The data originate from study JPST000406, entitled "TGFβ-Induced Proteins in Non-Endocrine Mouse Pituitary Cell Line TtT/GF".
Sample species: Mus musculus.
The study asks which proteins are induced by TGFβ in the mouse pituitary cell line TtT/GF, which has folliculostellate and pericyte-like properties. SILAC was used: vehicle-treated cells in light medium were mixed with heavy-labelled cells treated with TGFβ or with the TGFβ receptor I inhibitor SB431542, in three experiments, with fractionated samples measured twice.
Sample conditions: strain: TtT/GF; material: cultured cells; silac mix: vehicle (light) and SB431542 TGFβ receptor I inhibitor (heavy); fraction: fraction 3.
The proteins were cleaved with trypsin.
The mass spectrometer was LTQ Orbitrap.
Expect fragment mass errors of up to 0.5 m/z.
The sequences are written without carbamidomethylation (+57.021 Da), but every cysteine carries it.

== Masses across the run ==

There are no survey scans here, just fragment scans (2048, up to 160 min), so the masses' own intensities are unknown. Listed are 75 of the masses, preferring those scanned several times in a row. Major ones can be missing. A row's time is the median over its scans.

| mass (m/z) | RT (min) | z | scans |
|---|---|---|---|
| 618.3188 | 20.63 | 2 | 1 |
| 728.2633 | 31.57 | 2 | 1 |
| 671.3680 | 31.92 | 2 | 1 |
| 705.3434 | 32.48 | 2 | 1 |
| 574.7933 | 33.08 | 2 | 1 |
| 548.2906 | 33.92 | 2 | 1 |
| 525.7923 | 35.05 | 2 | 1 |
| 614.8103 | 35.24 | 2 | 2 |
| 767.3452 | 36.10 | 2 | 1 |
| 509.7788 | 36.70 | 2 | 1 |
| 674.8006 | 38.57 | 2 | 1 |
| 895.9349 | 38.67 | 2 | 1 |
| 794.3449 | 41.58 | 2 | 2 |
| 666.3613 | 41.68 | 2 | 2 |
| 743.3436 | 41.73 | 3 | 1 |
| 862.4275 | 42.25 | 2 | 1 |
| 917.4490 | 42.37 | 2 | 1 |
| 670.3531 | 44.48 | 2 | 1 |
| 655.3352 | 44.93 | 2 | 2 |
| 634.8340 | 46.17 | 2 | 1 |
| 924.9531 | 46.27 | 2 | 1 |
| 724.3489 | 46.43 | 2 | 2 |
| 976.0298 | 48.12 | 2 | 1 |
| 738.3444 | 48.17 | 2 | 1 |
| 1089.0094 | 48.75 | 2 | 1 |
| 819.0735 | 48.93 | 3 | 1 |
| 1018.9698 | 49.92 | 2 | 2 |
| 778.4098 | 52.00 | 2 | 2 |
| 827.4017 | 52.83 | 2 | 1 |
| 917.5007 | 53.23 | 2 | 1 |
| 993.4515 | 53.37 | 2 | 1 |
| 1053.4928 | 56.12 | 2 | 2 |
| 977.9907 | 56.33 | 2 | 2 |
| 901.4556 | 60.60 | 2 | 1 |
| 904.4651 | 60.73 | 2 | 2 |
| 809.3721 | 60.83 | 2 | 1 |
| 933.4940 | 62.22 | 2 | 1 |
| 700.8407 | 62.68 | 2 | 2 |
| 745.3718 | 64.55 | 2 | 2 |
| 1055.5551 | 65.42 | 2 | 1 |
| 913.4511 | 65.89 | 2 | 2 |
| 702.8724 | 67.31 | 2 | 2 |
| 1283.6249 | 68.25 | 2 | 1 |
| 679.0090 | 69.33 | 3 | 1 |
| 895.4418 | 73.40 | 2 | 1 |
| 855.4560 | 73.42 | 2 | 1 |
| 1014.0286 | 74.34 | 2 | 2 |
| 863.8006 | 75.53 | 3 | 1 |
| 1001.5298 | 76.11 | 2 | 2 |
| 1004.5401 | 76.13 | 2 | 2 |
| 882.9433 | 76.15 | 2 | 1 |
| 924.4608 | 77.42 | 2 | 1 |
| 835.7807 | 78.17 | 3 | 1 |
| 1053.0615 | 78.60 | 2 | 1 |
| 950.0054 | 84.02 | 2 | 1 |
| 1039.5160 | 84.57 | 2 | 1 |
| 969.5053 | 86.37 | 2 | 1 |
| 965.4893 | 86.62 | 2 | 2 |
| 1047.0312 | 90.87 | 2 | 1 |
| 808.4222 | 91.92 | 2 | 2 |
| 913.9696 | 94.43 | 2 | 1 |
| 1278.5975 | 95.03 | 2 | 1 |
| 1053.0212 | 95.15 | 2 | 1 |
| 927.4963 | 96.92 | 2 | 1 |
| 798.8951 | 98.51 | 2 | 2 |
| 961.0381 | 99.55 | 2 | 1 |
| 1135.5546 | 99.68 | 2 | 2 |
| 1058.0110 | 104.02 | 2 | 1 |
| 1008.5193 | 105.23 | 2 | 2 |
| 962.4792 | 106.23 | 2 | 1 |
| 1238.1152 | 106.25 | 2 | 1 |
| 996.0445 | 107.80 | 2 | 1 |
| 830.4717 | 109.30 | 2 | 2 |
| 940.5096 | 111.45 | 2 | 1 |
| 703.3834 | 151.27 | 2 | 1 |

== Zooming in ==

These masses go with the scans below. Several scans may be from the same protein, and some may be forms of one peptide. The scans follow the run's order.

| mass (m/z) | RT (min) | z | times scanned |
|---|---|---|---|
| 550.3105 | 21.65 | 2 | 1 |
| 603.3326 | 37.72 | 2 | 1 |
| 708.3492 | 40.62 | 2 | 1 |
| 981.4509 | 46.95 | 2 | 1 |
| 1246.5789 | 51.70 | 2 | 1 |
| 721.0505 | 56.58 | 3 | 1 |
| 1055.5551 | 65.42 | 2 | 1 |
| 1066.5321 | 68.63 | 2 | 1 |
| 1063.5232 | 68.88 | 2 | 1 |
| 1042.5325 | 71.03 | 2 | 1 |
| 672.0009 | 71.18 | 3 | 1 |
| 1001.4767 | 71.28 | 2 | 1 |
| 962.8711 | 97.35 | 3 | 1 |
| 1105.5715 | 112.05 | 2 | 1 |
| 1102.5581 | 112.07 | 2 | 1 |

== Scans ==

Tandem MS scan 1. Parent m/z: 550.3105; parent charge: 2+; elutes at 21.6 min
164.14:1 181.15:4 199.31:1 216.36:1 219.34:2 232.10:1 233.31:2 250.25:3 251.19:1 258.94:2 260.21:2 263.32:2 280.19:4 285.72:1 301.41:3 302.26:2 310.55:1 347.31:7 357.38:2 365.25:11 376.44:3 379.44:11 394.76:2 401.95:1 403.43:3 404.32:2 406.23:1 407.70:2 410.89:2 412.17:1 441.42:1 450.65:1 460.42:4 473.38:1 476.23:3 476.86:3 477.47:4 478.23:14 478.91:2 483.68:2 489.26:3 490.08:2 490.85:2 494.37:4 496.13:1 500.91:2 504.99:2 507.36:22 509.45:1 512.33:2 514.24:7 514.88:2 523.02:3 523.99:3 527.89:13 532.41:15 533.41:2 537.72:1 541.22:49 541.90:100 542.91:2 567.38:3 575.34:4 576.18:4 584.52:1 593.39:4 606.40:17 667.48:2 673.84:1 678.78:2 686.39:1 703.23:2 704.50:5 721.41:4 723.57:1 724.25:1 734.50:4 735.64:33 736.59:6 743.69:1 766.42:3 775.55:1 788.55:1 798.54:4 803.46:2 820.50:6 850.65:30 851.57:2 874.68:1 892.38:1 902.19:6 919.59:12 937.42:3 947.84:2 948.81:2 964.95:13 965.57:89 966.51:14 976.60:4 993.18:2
Candidate: K[+6.0201]DDEVQVVR[+6.0201]
Probability: 0.99
From: Large ribosomal subunit protein uL24 (Rpl26, P61255)
Annotation: 181.15 (y1), 280.19 (y2), 379.44 (y3), 507.36 (y4), 606.40 (y5), 735.64 (y6), 850.65 (y7), 965.57 (y8), 250.25 (b2), 365.25 (b3), 494.37 (b4), 593.39 (b5), 721.41 (b6), 820.50 (b7), 919.59 (b8), 263.32 (y2-NH3), 233.31 (b2-NH3), 347.31 (b3-H2O), 476.23 (b4-H2O), 575.34 (b5-H2O), 704.50 (b6-NH3), 541.22 (prec-H2O(2+)), 736.59 (y6 isotope), 851.57 (y7 isotope), 966.51 (y8 isotope)

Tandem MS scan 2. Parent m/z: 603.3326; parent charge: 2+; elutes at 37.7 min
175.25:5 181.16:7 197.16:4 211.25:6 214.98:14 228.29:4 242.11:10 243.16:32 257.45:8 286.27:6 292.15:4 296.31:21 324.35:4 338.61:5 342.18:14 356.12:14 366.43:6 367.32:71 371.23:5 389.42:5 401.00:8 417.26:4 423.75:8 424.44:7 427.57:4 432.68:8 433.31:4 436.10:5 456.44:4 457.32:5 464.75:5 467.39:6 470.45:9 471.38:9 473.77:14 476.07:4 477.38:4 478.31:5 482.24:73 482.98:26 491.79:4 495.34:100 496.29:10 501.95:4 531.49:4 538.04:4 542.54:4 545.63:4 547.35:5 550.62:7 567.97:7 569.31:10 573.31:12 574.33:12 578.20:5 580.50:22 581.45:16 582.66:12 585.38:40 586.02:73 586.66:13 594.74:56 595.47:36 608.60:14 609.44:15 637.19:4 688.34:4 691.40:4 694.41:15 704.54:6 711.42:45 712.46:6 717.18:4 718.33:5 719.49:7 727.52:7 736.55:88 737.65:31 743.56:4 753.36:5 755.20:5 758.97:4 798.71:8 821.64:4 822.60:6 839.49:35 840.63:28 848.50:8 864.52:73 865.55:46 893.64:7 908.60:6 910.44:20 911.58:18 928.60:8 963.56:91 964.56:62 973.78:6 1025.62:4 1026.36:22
Candidate: LEVQQLQADR[+6.0201]
Probability: 0.99
From: Nestin (Nes, Q6P5H2)
Annotation: 181.16 (y1), 296.31 (y2), 367.32 (y3), 495.34 (y4), 736.55 (y6), 864.52 (y7), 963.56 (y8), 482.24 (y8(2+)), 243.16 (b2), 342.18 (b3), 470.45 (b4), 711.42 (b6), 839.49 (b7), 910.44 (b8), 1025.62 (b9), 477.38 (y4-H2O), 478.31 (y4-NH3), 718.33 (y6-H2O), 719.49 (y6-NH3), 694.41 (b6-NH3), 594.74 (prec-H2O(2+)), 496.29 (y4 isotope), 712.46 (b6 isotope), 737.65 (y6 isotope), 865.55 (y7 isotope), 964.56 (y8 isotope)

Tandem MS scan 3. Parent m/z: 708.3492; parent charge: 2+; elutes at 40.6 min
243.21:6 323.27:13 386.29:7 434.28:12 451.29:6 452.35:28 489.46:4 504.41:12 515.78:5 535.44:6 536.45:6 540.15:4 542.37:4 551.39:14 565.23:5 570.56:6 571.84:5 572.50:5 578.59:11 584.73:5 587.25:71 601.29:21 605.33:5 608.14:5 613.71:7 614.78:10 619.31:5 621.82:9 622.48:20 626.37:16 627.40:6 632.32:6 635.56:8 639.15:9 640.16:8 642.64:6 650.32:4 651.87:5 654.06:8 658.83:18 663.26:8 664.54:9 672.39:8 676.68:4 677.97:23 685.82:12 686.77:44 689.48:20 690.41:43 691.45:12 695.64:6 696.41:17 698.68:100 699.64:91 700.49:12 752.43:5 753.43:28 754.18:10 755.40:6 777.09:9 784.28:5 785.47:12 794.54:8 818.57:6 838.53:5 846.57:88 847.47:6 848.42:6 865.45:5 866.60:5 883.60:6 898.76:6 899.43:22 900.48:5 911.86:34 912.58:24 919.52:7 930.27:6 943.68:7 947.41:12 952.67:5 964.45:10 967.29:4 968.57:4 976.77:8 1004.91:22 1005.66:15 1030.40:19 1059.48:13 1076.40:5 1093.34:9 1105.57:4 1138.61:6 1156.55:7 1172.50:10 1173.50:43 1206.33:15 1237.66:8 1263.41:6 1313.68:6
Candidate: LENCNYAVELGK[+6.0201]
Probability: 0.95
From: Plastin-3 (Pls3, Q99K51) (or a close relative)
Annotation: 323.27 (y3), 452.35 (y4), 551.39 (y5), 622.48 (y6), 785.47 (y7), 899.43 (y8), 1059.48 (y9), 1173.50 (y10), 587.25 (y10(2+)), 243.21 (b2), 865.45 (b7), 964.45 (b8), 1093.34 (b9), 434.28 (y4-H2O), 605.33 (y6-NH3), 1156.55 (y10-NH3), 947.41 (b8-NH3), 1076.40 (b9-NH3), 900.48 (y8 isotope)

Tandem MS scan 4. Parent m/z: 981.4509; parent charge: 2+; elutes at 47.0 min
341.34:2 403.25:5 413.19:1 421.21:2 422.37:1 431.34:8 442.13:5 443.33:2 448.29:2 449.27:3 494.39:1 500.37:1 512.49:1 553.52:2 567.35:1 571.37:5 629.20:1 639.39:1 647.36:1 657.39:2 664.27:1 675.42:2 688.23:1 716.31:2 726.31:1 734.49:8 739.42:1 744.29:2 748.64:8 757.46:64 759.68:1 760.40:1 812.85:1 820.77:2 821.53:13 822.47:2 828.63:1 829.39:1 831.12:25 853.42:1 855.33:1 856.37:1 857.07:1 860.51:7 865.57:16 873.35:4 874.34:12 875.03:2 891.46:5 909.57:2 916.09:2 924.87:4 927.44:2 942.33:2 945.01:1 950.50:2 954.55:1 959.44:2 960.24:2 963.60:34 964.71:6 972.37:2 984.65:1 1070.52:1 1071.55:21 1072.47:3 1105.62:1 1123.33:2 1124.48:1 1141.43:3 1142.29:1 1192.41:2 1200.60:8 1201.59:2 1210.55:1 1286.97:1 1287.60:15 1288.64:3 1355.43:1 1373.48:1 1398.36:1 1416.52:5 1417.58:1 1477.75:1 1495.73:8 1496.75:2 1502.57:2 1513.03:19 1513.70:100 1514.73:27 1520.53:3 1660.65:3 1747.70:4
Candidate: ITSFPESESYSYETSTK[+6.0201]
Probability: 0.99
From: Microtubule-associated protein 1B (Map1b, P14873)
Annotation: 571.37 (y5), 821.53 (y7), 1071.55 (y9), 1200.60 (y10), 1287.60 (y11), 1416.52 (y12), 1513.70 (y13), 757.46 (y13(2+)), 1660.65 (y14), 831.12 (y14(2+)), 1747.70 (y15), 874.34 (y15(2+)), 924.87 (y16(2+)), 449.27 (b4), 891.46 (b8), 1141.43 (b10), 1495.73 (y13-H2O), 748.64 (y13-H2O(2+)), 865.57 (y15-H2O(2+)), 431.34 (b4-H2O), 657.39 (b6-H2O), 744.29 (b7-H2O), 873.35 (b8-H2O), 1502.57 (b13-H2O), 421.21 (a4), 950.50 (a9), 822.47 (y7 isotope), 1072.47 (y9 isotope), 1142.29 (b10 isotope), 1201.59 (y10 isotope), 1288.64 (y11 isotope), 1417.58 (y12 isotope), 1514.73 (y13 isotope)

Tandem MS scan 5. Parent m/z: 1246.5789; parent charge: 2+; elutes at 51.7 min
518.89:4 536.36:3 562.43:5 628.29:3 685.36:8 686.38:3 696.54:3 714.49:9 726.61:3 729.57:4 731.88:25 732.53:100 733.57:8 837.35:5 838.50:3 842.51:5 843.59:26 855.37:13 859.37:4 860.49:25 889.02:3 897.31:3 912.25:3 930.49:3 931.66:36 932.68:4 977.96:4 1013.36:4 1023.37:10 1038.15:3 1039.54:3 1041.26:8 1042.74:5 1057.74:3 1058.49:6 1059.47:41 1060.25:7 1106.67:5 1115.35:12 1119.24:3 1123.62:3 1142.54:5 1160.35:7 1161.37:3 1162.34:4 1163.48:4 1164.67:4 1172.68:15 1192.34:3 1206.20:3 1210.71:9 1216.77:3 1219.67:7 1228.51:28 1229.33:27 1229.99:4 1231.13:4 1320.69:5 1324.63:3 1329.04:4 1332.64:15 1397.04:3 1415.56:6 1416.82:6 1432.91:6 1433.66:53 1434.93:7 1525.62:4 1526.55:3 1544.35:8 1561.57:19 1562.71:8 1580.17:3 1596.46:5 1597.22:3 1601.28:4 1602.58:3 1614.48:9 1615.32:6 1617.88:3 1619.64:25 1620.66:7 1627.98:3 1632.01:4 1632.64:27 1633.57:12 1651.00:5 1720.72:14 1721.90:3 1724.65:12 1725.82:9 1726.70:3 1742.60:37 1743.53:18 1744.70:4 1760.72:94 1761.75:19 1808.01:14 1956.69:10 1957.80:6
Candidate: VYCDFSTGETCIQAQPVNTPAK[+6.0201]
Probability: 0.99
From: Collagen alpha-2(I) chain (Col1a2, Q01149)
Annotation: 536.36 (y5), 732.53 (y7), 860.49 (y8), 931.66 (y9), 1172.68 (y11), 1332.64 (y12), 1433.66 (y13), 1619.64 (y15), 1720.72 (y16), 1808.01 (y17), 1115.35 (y20(2+)), 685.36 (b5), 930.49 (b8), 1160.35 (b10), 1561.57 (b13), 1632.64 (b14), 1760.72 (b15), 1956.69 (b17), 714.49 (y7-H2O), 842.51 (y8-H2O), 843.59 (y8-NH3), 855.37 (b7-H2O), 912.25 (b8-H2O), 1041.26 (b9-H2O), 1142.54 (b10-H2O), 1415.56 (b12-H2O), 1614.48 (b14-H2O), 1742.60 (b15-H2O), 1059.47 (b9 or y10), 686.38 (b5 isotope), 733.57 (y7 isotope), 932.68 (y9 isotope), 1161.37 (b10 isotope), 1615.32 (b14-H2O isotope), 1620.66 (y15 isotope), 1633.57 (b14 isotope), 1721.90 (y16 isotope), 1743.53 (b15-H2O isotope), 1761.75 (b15 isotope), 1957.80 (b17 isotope)

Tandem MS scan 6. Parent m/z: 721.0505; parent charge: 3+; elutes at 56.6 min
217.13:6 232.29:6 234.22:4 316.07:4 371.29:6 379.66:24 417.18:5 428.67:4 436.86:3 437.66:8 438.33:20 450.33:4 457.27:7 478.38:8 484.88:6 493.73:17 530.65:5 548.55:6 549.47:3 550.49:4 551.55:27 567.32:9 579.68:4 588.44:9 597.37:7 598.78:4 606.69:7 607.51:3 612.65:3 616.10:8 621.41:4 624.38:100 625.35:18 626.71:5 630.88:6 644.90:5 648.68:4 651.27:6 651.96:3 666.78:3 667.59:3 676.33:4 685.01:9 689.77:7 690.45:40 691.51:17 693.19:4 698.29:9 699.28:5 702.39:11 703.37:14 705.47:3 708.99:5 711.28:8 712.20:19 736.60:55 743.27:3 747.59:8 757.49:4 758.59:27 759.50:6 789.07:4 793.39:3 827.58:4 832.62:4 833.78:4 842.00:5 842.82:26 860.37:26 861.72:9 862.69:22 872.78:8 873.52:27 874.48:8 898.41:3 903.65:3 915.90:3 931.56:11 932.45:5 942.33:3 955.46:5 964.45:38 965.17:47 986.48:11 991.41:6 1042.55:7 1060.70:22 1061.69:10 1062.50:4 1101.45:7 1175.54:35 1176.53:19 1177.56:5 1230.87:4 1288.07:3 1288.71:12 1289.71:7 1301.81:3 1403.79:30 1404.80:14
Candidate: AR[+6.0201]PFPDGLAEDIDK[+6.0201]GEVSAR[+6.0201]
Probability: 0.99
From: Elongation factor 2 (Eef2, P58252)
Annotation: 438.33 (y4), 567.32 (y5), 624.38 (y6), 758.59 (y7), 873.52 (y8), 986.48 (y9), 551.55 (y10(2+)), 1301.81 (y12), 736.60 (y14(2+)), 842.82 (y16(2+)), 964.45 (y18(2+)), 478.38 (b4), 690.45 (b6), 931.56 (b9), 1060.70 (b10), 1175.54 (b11), 588.44 (b11(2+)), 1288.71 (b12), 644.90 (b12(2+)), 1403.79 (b13), 702.39 (b13(2+)), 862.69 (b16(2+)), 1042.55 (b10-H2O), 625.35 (y6 isotope), 691.51 (b6 isotope), 759.50 (y7 isotope), 874.48 (y8 isotope), 932.45 (b9 isotope), 1061.69 (b10 isotope), 1176.53 (b11 isotope), 1289.71 (b12 isotope), 1404.80 (b13 isotope)

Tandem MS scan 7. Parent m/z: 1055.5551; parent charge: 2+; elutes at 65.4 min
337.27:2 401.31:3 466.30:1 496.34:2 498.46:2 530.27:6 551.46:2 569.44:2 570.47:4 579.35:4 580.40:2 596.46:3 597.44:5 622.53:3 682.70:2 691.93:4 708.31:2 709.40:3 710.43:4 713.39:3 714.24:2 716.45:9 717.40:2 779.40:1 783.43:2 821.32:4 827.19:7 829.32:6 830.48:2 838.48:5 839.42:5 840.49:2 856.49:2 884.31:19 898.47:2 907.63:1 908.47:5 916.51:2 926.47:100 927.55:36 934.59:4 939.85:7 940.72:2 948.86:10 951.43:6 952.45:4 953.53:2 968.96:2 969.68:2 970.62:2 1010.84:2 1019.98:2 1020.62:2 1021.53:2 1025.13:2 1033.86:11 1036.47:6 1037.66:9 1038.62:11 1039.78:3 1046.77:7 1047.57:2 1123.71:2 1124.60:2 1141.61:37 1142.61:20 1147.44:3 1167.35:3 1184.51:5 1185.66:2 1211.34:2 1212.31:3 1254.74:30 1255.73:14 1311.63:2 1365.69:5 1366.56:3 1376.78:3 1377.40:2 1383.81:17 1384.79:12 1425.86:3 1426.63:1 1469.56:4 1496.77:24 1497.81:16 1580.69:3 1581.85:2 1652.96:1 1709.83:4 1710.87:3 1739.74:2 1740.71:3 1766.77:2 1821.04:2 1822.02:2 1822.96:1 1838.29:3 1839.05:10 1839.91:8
Candidate: TLENGVLELSKPLGEEEPR
Probability: 0.99
From: Nestin (Nes, Q6P5H2)
Annotation: 401.31 (y3), 530.27 (y4), 716.45 (y6), 829.32 (y7), 926.47 (y8), 1141.61 (y10), 1254.74 (y11), 1383.81 (y12), 1496.77 (y13), 827.19 (y15(2+)), 884.31 (y16(2+)), 948.86 (y17(2+)), 856.49 (b8), 969.68 (b9), 1184.51 (b11), 1580.69 (b15), 1709.83 (b16), 1839.05 (b17), 908.47 (y8-H2O), 1036.47 (y9-H2O), 1037.66 (y9-NH3), 1123.71 (y10-H2O), 1365.69 (y12-H2O), 596.46 (b6-H2O), 597.44 (b6-NH3), 709.40 (b7-H2O), 710.43 (b7-NH3), 838.48 (b8-H2O), 951.43 (b9-H2O), 1038.62 (b10-H2O), 1376.78 (b13-H2O), 1821.04 (b17-H2O), 717.40 (y6 isotope), 830.48 (y7 isotope), 927.55 (y8 isotope), 1039.78 (b10-H2O isotope), 1142.61 (y10 isotope), 1185.66 (b11 isotope), 1255.73 (y11 isotope), 1366.56 (y12-H2O isotope), 1384.79 (y12 isotope), 1497.81 (y13 isotope), 1581.85 (b15 isotope), 1710.87 (b16 isotope), 1839.91 (b17 isotope)

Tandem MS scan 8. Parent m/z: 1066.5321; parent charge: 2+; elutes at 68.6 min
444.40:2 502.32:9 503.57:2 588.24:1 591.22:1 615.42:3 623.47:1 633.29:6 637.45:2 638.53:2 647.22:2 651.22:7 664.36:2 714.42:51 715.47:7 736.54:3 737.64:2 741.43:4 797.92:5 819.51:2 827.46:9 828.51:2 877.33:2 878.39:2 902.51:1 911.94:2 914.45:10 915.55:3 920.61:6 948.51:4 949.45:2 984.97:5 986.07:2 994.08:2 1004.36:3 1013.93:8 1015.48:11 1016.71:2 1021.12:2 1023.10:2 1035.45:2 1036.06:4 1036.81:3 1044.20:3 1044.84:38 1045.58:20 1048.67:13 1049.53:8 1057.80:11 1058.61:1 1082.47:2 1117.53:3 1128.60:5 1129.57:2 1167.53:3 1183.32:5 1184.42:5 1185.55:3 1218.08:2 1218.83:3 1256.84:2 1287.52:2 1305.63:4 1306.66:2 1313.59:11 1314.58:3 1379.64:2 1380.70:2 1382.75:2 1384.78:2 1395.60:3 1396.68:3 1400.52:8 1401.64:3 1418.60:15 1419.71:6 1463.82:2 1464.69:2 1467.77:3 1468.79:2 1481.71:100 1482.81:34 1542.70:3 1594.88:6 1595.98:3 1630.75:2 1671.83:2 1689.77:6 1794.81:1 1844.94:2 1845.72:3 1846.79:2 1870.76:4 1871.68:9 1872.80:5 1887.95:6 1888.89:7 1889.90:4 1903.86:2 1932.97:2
Candidate: YESSALPAGQLTSLPDYASR[+6.0201]
Probability: 0.99
From: Heat shock protein 75 kDa, mitochondrial (Trap1, Q9CQN1)
Annotation: 502.32 (y4), 714.42 (y6), 827.46 (y7), 914.45 (y8), 1015.48 (y9), 1128.60 (y10), 1313.59 (y12), 1384.78 (y13), 1481.71 (y14), 741.43 (y14(2+)), 1594.88 (y15), 797.92 (y15(2+)), 920.61 (y18(2+)), 984.97 (y19(2+)), 651.22 (b6), 1004.36 (b10), 1117.53 (b11), 1305.63 (b13), 1418.60 (b14), 1463.82 (y14-H2O), 633.29 (b6-H2O), 1400.52 (b14-H2O), 1057.80 (prec-H2O(2+)), 715.47 (y6 isotope), 828.51 (y7 isotope), 915.55 (y8 isotope), 1129.57 (y10 isotope), 1306.66 (b13 isotope), 1314.58 (y12 isotope), 1419.71 (b14 isotope), 1482.81 (y14 isotope), 1595.98 (y15 isotope)

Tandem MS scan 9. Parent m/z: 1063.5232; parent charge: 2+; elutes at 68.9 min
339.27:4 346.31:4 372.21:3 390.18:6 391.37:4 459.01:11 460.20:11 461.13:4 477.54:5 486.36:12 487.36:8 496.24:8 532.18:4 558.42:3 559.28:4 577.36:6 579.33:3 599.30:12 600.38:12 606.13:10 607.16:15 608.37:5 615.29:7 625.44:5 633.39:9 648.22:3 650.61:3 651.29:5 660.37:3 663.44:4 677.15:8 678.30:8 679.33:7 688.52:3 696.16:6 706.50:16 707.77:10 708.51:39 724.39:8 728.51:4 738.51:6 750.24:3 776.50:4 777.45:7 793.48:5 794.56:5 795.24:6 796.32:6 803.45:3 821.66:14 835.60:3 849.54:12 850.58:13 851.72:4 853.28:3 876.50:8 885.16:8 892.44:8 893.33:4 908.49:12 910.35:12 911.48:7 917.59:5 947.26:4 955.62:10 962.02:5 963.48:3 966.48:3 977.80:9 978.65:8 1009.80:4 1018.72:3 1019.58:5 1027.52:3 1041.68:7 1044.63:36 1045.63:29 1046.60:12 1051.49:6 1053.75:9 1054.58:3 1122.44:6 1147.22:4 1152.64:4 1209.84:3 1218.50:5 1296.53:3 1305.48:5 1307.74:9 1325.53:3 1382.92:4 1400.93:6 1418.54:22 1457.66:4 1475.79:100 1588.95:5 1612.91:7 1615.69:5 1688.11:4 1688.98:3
Relative to scan 8, this peptide measures about 6.02 Da lighter. Recurring here: that scan's b6 and b14. Moved by the same mass: that scan's y4 to 496.24, y6 to 708.51, y8 to 908.49, y12 to 1307.74, y14 to 1475.79.
Candidate: YESSALPAGQLTSLPDYASR
Probability: 0.99
From: Heat shock protein 75 kDa, mitochondrial (Trap1, Q9CQN1)
Annotation: 496.24 (y4), 708.51 (y6), 908.49 (y8), 1307.74 (y12), 1475.79 (y14), 1588.95 (y15), 651.29 (b6), 876.50 (b9), 1418.54 (b14), 803.45 (y7-H2O), 633.39 (b6-H2O), 1612.91 (b16-H2O), 821.66 (y7 or y16-H2O(2+))

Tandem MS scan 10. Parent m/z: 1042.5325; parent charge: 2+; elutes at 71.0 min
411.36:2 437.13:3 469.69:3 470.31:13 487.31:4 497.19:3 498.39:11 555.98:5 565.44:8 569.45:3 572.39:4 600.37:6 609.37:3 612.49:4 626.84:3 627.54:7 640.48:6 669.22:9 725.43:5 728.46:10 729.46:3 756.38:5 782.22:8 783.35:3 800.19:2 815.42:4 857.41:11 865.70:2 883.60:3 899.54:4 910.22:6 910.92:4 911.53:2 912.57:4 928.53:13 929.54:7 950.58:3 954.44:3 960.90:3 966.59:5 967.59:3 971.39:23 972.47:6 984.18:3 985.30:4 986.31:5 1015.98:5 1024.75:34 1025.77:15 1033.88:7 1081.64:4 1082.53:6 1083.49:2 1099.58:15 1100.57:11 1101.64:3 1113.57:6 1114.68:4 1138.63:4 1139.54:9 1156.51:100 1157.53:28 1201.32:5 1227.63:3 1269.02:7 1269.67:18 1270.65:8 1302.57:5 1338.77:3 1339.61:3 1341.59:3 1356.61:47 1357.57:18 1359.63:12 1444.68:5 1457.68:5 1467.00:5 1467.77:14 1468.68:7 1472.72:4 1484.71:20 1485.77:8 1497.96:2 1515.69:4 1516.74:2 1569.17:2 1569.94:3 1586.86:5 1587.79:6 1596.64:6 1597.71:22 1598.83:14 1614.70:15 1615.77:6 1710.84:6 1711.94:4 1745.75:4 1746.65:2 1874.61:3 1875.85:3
Candidate: YPLLLQSIGQNTEESTER[+6.0201]
Probability: 0.99
From: Rho guanine nucleotide exchange factor 1 (Arhgef1, Q61210)
Annotation: 411.36 (y3), 498.39 (y4), 756.38 (y6), 857.41 (y7), 971.39 (y8), 1099.58 (y9), 1156.51 (y10), 1269.67 (y11), 1356.61 (y12), 1484.71 (y13), 1597.71 (y14), 1710.84 (y15), 912.57 (y16(2+)), 487.31 (b4), 600.37 (b5), 728.46 (b6), 815.42 (b7), 928.53 (b8), 1113.57 (b10), 1227.63 (b11), 1457.68 (b13), 1586.86 (b14), 609.37 (y5-H2O), 954.44 (y8-NH3), 1082.53 (y9-NH3), 1139.54 (y10-NH3), 1339.61 (y12-NH3), 1467.77 (y13-NH3), 470.31 (b4-NH3), 911.53 (b8-NH3), 572.39 (a5), 729.46 (b6 isotope), 929.54 (b8 isotope), 972.47 (y8 isotope), 1083.49 (y9-NH3 isotope), 1100.57 (y9 isotope), 1114.68 (b10 isotope), 1157.53 (y10 isotope), 1270.65 (y11 isotope), 1357.57 (y12 isotope), 1468.68 (y13-NH3 isotope), 1485.77 (y13 isotope), 1598.83 (y14 isotope), 1711.94 (y15 isotope)

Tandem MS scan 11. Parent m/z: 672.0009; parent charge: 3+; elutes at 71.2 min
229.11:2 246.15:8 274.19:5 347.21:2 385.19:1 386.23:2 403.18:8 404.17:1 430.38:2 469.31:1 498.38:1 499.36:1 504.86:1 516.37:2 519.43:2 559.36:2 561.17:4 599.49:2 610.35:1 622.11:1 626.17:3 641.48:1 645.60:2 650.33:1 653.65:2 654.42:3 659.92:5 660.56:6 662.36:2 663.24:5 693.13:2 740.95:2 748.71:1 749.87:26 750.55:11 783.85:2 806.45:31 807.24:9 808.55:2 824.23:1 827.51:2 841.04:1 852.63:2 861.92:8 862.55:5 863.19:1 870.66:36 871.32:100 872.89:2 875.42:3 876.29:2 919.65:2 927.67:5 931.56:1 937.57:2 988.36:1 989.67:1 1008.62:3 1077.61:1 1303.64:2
Candidate: CLELFTELAEDK[+6.0201]ENYK[+6.0201]
Probability: 0.99
From: Heat shock protein HSP 90-alpha (Hsp90aa1, P07901)
Annotation: 559.36 (y4), 1008.62 (y8), 561.17 (y9(2+)), 626.17 (y10(2+)), 749.87 (y12(2+)), 806.45 (y13(2+)), 871.32 (y14(2+)), 927.67 (y15(2+)), 274.19 (b2), 403.18 (b3), 663.24 (b5), 1077.61 (b9), 861.92 (y14-H2O(2+)), 875.42 (b7-H2O), 246.15 (a2), 404.17 (b3 isotope)

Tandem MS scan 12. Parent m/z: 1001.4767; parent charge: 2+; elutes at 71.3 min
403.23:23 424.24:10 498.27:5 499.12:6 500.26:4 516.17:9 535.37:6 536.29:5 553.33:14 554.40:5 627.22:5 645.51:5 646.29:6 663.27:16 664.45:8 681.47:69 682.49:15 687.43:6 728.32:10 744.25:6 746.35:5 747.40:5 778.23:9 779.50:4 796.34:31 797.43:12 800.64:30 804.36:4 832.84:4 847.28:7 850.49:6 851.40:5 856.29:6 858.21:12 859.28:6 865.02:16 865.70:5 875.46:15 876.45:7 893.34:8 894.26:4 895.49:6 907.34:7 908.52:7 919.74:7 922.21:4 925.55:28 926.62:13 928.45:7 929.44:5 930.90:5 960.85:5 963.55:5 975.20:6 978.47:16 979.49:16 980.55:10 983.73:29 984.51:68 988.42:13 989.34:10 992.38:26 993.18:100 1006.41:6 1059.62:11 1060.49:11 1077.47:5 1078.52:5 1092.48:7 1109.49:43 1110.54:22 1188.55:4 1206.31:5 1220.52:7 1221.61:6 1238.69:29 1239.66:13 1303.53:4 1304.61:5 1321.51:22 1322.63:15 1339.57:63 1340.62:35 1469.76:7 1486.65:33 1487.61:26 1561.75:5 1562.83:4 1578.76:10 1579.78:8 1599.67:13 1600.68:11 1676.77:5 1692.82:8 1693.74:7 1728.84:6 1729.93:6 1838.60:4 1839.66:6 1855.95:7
Against scan 11, the neutral mass is about 12.04 Da lighter. The peaks in common include scan 11's b3, b5 and b9. Moved by the same mass, divided by the ion's charge: that scan's y13(2+) to 800.64, y14(2+) to 865.02.
Candidate: CLELFTELAEDKENYK
Probability: 0.99
From: Heat shock protein HSP 90-alpha (Hsp90aa1, P07901)
Annotation: 424.24 (y3), 553.33 (y4), 681.47 (y5), 796.34 (y6), 925.55 (y7), 1109.49 (y9), 1238.69 (y10), 1339.57 (y11), 1486.65 (y12), 1599.67 (y13), 800.64 (y13(2+)), 1728.84 (y14), 865.02 (y14(2+)), 403.23 (b3), 516.17 (b4), 663.27 (b5), 893.34 (b7), 1006.41 (b8), 1077.47 (b9), 1321.51 (b11), 1578.76 (b13), 1692.82 (b14), 1855.95 (b15), 778.23 (y6-H2O), 907.34 (y7-H2O), 1092.48 (y9-NH3), 1220.52 (y10-H2O), 1469.76 (y12-NH3), 498.27 (b4-H2O), 746.35 (b6-H2O), 875.46 (b7-H2O), 988.42 (b8-H2O), 1059.62 (b9-H2O), 1188.55 (b10-H2O), 1303.53 (b11-H2O), 1561.75 (b13-NH3), 978.47 (y8-H2O or a8), 992.38 (prec-H2O(2+)), 554.40 (y4 isotope), 664.45 (b5 isotope), 682.49 (y5 isotope), 797.43 (y6 isotope), 876.45 (b7-H2O isotope), 894.26 (b7 isotope), 926.62 (y7 isotope), 1110.54 (y9 isotope), 1239.66 (y10 isotope), 1322.63 (b11 isotope), 1340.62 (y11 isotope), 1487.61 (y12 isotope), 1562.83 (b13-NH3 isotope), 1579.78 (b13 isotope), 1600.68 (y13 isotope), 1693.74 (b14 isotope), 1729.93 (y14 isotope)

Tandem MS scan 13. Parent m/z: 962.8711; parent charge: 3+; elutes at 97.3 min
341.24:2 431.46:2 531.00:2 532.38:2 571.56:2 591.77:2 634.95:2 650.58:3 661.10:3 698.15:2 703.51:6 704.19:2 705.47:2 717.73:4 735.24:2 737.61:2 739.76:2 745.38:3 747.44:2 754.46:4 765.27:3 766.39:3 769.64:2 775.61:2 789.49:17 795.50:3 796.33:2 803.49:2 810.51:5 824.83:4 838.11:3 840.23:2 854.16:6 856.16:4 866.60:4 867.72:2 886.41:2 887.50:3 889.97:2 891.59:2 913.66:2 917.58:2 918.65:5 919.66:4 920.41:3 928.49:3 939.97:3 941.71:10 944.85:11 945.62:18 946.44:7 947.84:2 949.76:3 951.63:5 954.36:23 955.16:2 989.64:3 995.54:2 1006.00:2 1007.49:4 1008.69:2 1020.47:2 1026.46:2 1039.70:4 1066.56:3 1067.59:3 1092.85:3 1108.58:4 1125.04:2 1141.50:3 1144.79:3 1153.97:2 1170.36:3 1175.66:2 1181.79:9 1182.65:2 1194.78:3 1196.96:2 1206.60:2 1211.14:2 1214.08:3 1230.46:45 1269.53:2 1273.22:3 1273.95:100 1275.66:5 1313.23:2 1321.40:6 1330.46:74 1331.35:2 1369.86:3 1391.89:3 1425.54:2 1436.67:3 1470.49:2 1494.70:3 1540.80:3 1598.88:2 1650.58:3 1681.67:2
Candidate: NLISPDLGVVFLNVPENLK[+6.0201]DPEPNIK[+6.0201]
Probability: 0.90
From: Microtubule-associated protein 1B (Map1b, P14873)
Annotation: 866.60 (y15(2+)), 989.64 (y17(2+)), 1067.59 (y19(2+)), 1181.79 (y21(2+)), 1230.46 (y22(2+)), 1273.95 (y23(2+)), 1330.46 (y24(2+)), 341.24 (b3), 810.51 (b8), 789.49 (b15(2+))

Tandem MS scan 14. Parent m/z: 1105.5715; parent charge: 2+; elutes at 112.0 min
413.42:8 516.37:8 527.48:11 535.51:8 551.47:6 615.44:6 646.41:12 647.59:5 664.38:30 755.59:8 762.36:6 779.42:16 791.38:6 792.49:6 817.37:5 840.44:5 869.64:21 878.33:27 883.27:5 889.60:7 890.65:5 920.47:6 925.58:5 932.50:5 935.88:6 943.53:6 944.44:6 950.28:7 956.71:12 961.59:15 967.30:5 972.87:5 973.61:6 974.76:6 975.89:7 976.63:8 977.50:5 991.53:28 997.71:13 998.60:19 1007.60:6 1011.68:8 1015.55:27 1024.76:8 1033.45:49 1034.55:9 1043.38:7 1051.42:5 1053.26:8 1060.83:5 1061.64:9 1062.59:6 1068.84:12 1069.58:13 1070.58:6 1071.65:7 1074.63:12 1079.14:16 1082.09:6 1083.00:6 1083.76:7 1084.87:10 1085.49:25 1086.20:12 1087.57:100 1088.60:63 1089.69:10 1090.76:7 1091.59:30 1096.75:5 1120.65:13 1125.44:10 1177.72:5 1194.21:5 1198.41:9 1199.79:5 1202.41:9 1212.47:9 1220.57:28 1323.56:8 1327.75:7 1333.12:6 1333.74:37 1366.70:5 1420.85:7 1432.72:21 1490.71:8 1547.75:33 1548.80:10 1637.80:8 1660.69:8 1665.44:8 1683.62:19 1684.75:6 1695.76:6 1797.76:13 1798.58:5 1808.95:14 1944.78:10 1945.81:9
Candidate: STAISLFYELSENDLNFIK[+6.0201]
Probability: 0.99
From: Elongation factor 2 (Eef2, P58252)
Annotation: 413.42 (y3), 527.48 (y4), 755.59 (y6), 869.64 (y7), 998.60 (y8), 1085.49 (y9), 1198.41 (y10), 1327.75 (y11), 664.38 (y11(2+)), 1490.71 (y12), 1637.80 (y13), 1011.68 (y17(2+)), 883.27 (b8), 1125.44 (b10), 1212.47 (b11), 1683.62 (b15), 1797.76 (b16), 1944.78 (b17), 1323.56 (b12-H2O), 1684.75 (b15 isotope), 1798.58 (b16 isotope), 1945.81 (b17 isotope)

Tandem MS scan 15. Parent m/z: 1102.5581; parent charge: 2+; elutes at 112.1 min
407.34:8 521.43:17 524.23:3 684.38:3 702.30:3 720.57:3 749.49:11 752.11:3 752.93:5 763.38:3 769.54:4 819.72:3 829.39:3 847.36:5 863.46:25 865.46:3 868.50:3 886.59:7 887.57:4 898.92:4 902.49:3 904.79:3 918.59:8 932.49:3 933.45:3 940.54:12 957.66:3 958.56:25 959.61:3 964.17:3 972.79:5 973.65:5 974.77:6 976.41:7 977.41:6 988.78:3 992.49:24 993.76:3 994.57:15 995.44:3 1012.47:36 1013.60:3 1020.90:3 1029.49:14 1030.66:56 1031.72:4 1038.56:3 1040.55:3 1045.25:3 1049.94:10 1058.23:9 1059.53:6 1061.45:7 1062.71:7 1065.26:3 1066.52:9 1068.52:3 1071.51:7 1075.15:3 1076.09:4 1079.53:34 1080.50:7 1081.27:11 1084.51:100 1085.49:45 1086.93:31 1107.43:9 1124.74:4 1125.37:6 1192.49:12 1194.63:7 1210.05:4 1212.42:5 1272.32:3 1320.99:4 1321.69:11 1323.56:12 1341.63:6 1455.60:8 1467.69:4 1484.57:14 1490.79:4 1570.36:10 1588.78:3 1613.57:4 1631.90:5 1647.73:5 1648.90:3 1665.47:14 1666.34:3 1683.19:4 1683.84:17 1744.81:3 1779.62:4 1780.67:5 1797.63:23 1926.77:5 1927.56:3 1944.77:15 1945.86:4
Against scan 14, the neutral mass is about 6.03 Da lighter. The peaks in common include scan 14's b15 and b16. Shifted by that mass: scan 14's y3 to 407.34, y4 to 521.43, y6 to 749.49, y7 to 863.46, y8 to 992.49.
Candidate: STAISLFYELSENDLNFIK
Probability: 0.99
From: Elongation factor 2 (Eef2, P58252)
Annotation: 407.34 (y3), 521.43 (y4), 749.49 (y6), 863.46 (y7), 992.49 (y8), 1079.53 (y9), 1192.49 (y10), 1321.69 (y11), 1484.57 (y12), 1631.90 (y13), 1744.81 (y14), 720.57 (b7), 1012.47 (b9), 1341.63 (b12), 1455.60 (b13), 1683.84 (b15), 1797.63 (b16), 1061.45 (y9-H2O), 1467.69 (y12-NH3), 1049.94 (y18-H2O(2+)), 702.30 (b7-H2O), 865.46 (b8-H2O), 994.57 (b9-H2O), 1107.43 (b10-H2O), 1194.63 (b11-H2O), 1323.56 (b12-H2O), 1780.67 (b16-NH3), 1944.77 (b17 or y16), 995.44 (b9-H2O isotope), 1013.60 (b9 isotope), 1080.50 (y9 isotope)

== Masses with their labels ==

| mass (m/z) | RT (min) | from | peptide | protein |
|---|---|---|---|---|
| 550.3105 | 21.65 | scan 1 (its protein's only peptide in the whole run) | K[+6.0201]DDEVQVVR[+6.0201] | Rpl26 (rests on one peptide) |
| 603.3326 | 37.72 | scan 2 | LEVQQLQADR[+6.0201] | Nes |
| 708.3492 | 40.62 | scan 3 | LENCNYAVELGK[+6.0201] | Pls3 (or a close relative) |
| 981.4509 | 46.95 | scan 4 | ITSFPESESYSYETSTK[+6.0201] | Map1b |
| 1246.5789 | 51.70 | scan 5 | VYCDFSTGETCIQAQPVNTPAK[+6.0201] | Col1a2 |
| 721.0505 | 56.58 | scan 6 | AR[+6.0201]PFPDGLAEDIDK[+6.0201]GEVSAR[+6.0201] | Eef2 |
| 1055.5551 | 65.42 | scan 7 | TLENGVLELSKPLGEEEPR | Nes |
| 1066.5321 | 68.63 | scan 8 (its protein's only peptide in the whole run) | YESSALPAGQLTSLPDYASR[+6.0201] | Trap1 (rests on one peptide) |
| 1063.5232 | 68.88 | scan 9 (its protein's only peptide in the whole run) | YESSALPAGQLTSLPDYASR | Trap1 (rests on one peptide) |
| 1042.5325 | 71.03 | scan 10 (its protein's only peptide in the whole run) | YPLLLQSIGQNTEESTER[+6.0201] | Arhgef1 (rests on one peptide) |
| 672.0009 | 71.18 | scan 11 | CLELFTELAEDK[+6.0201]ENYK[+6.0201] | Hsp90aa1 |
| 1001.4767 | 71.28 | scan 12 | CLELFTELAEDKENYK | Hsp90aa1 |
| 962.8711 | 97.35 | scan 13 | NLISPDLGVVFLNVPENLK[+6.0201]DPEPNIK[+6.0201] | Map1b |
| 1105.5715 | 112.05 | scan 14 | STAISLFYELSENDLNFIK[+6.0201] | Eef2 |
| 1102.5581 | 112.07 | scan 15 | STAISLFYELSENDLNFIK | Eef2 |

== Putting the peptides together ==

- Scans 2 and 7: 2 peptides of Nestin (Nes, Q6P5H2). These scans cover residues 224-233 and 597-615 of its 1864 residues.
- Scans 4 and 13: 2 peptides of Microtubule-associated protein 1B (Map1b, P14873). These scans cover residues 348-373 and 2010-2026 of its 2464 residues.
- Scans 6, 14 and 15: 2 peptides of Elongation factor 2 (Eef2, P58252). These scans cover residues 72-90 and 606-625 of its 858 residues.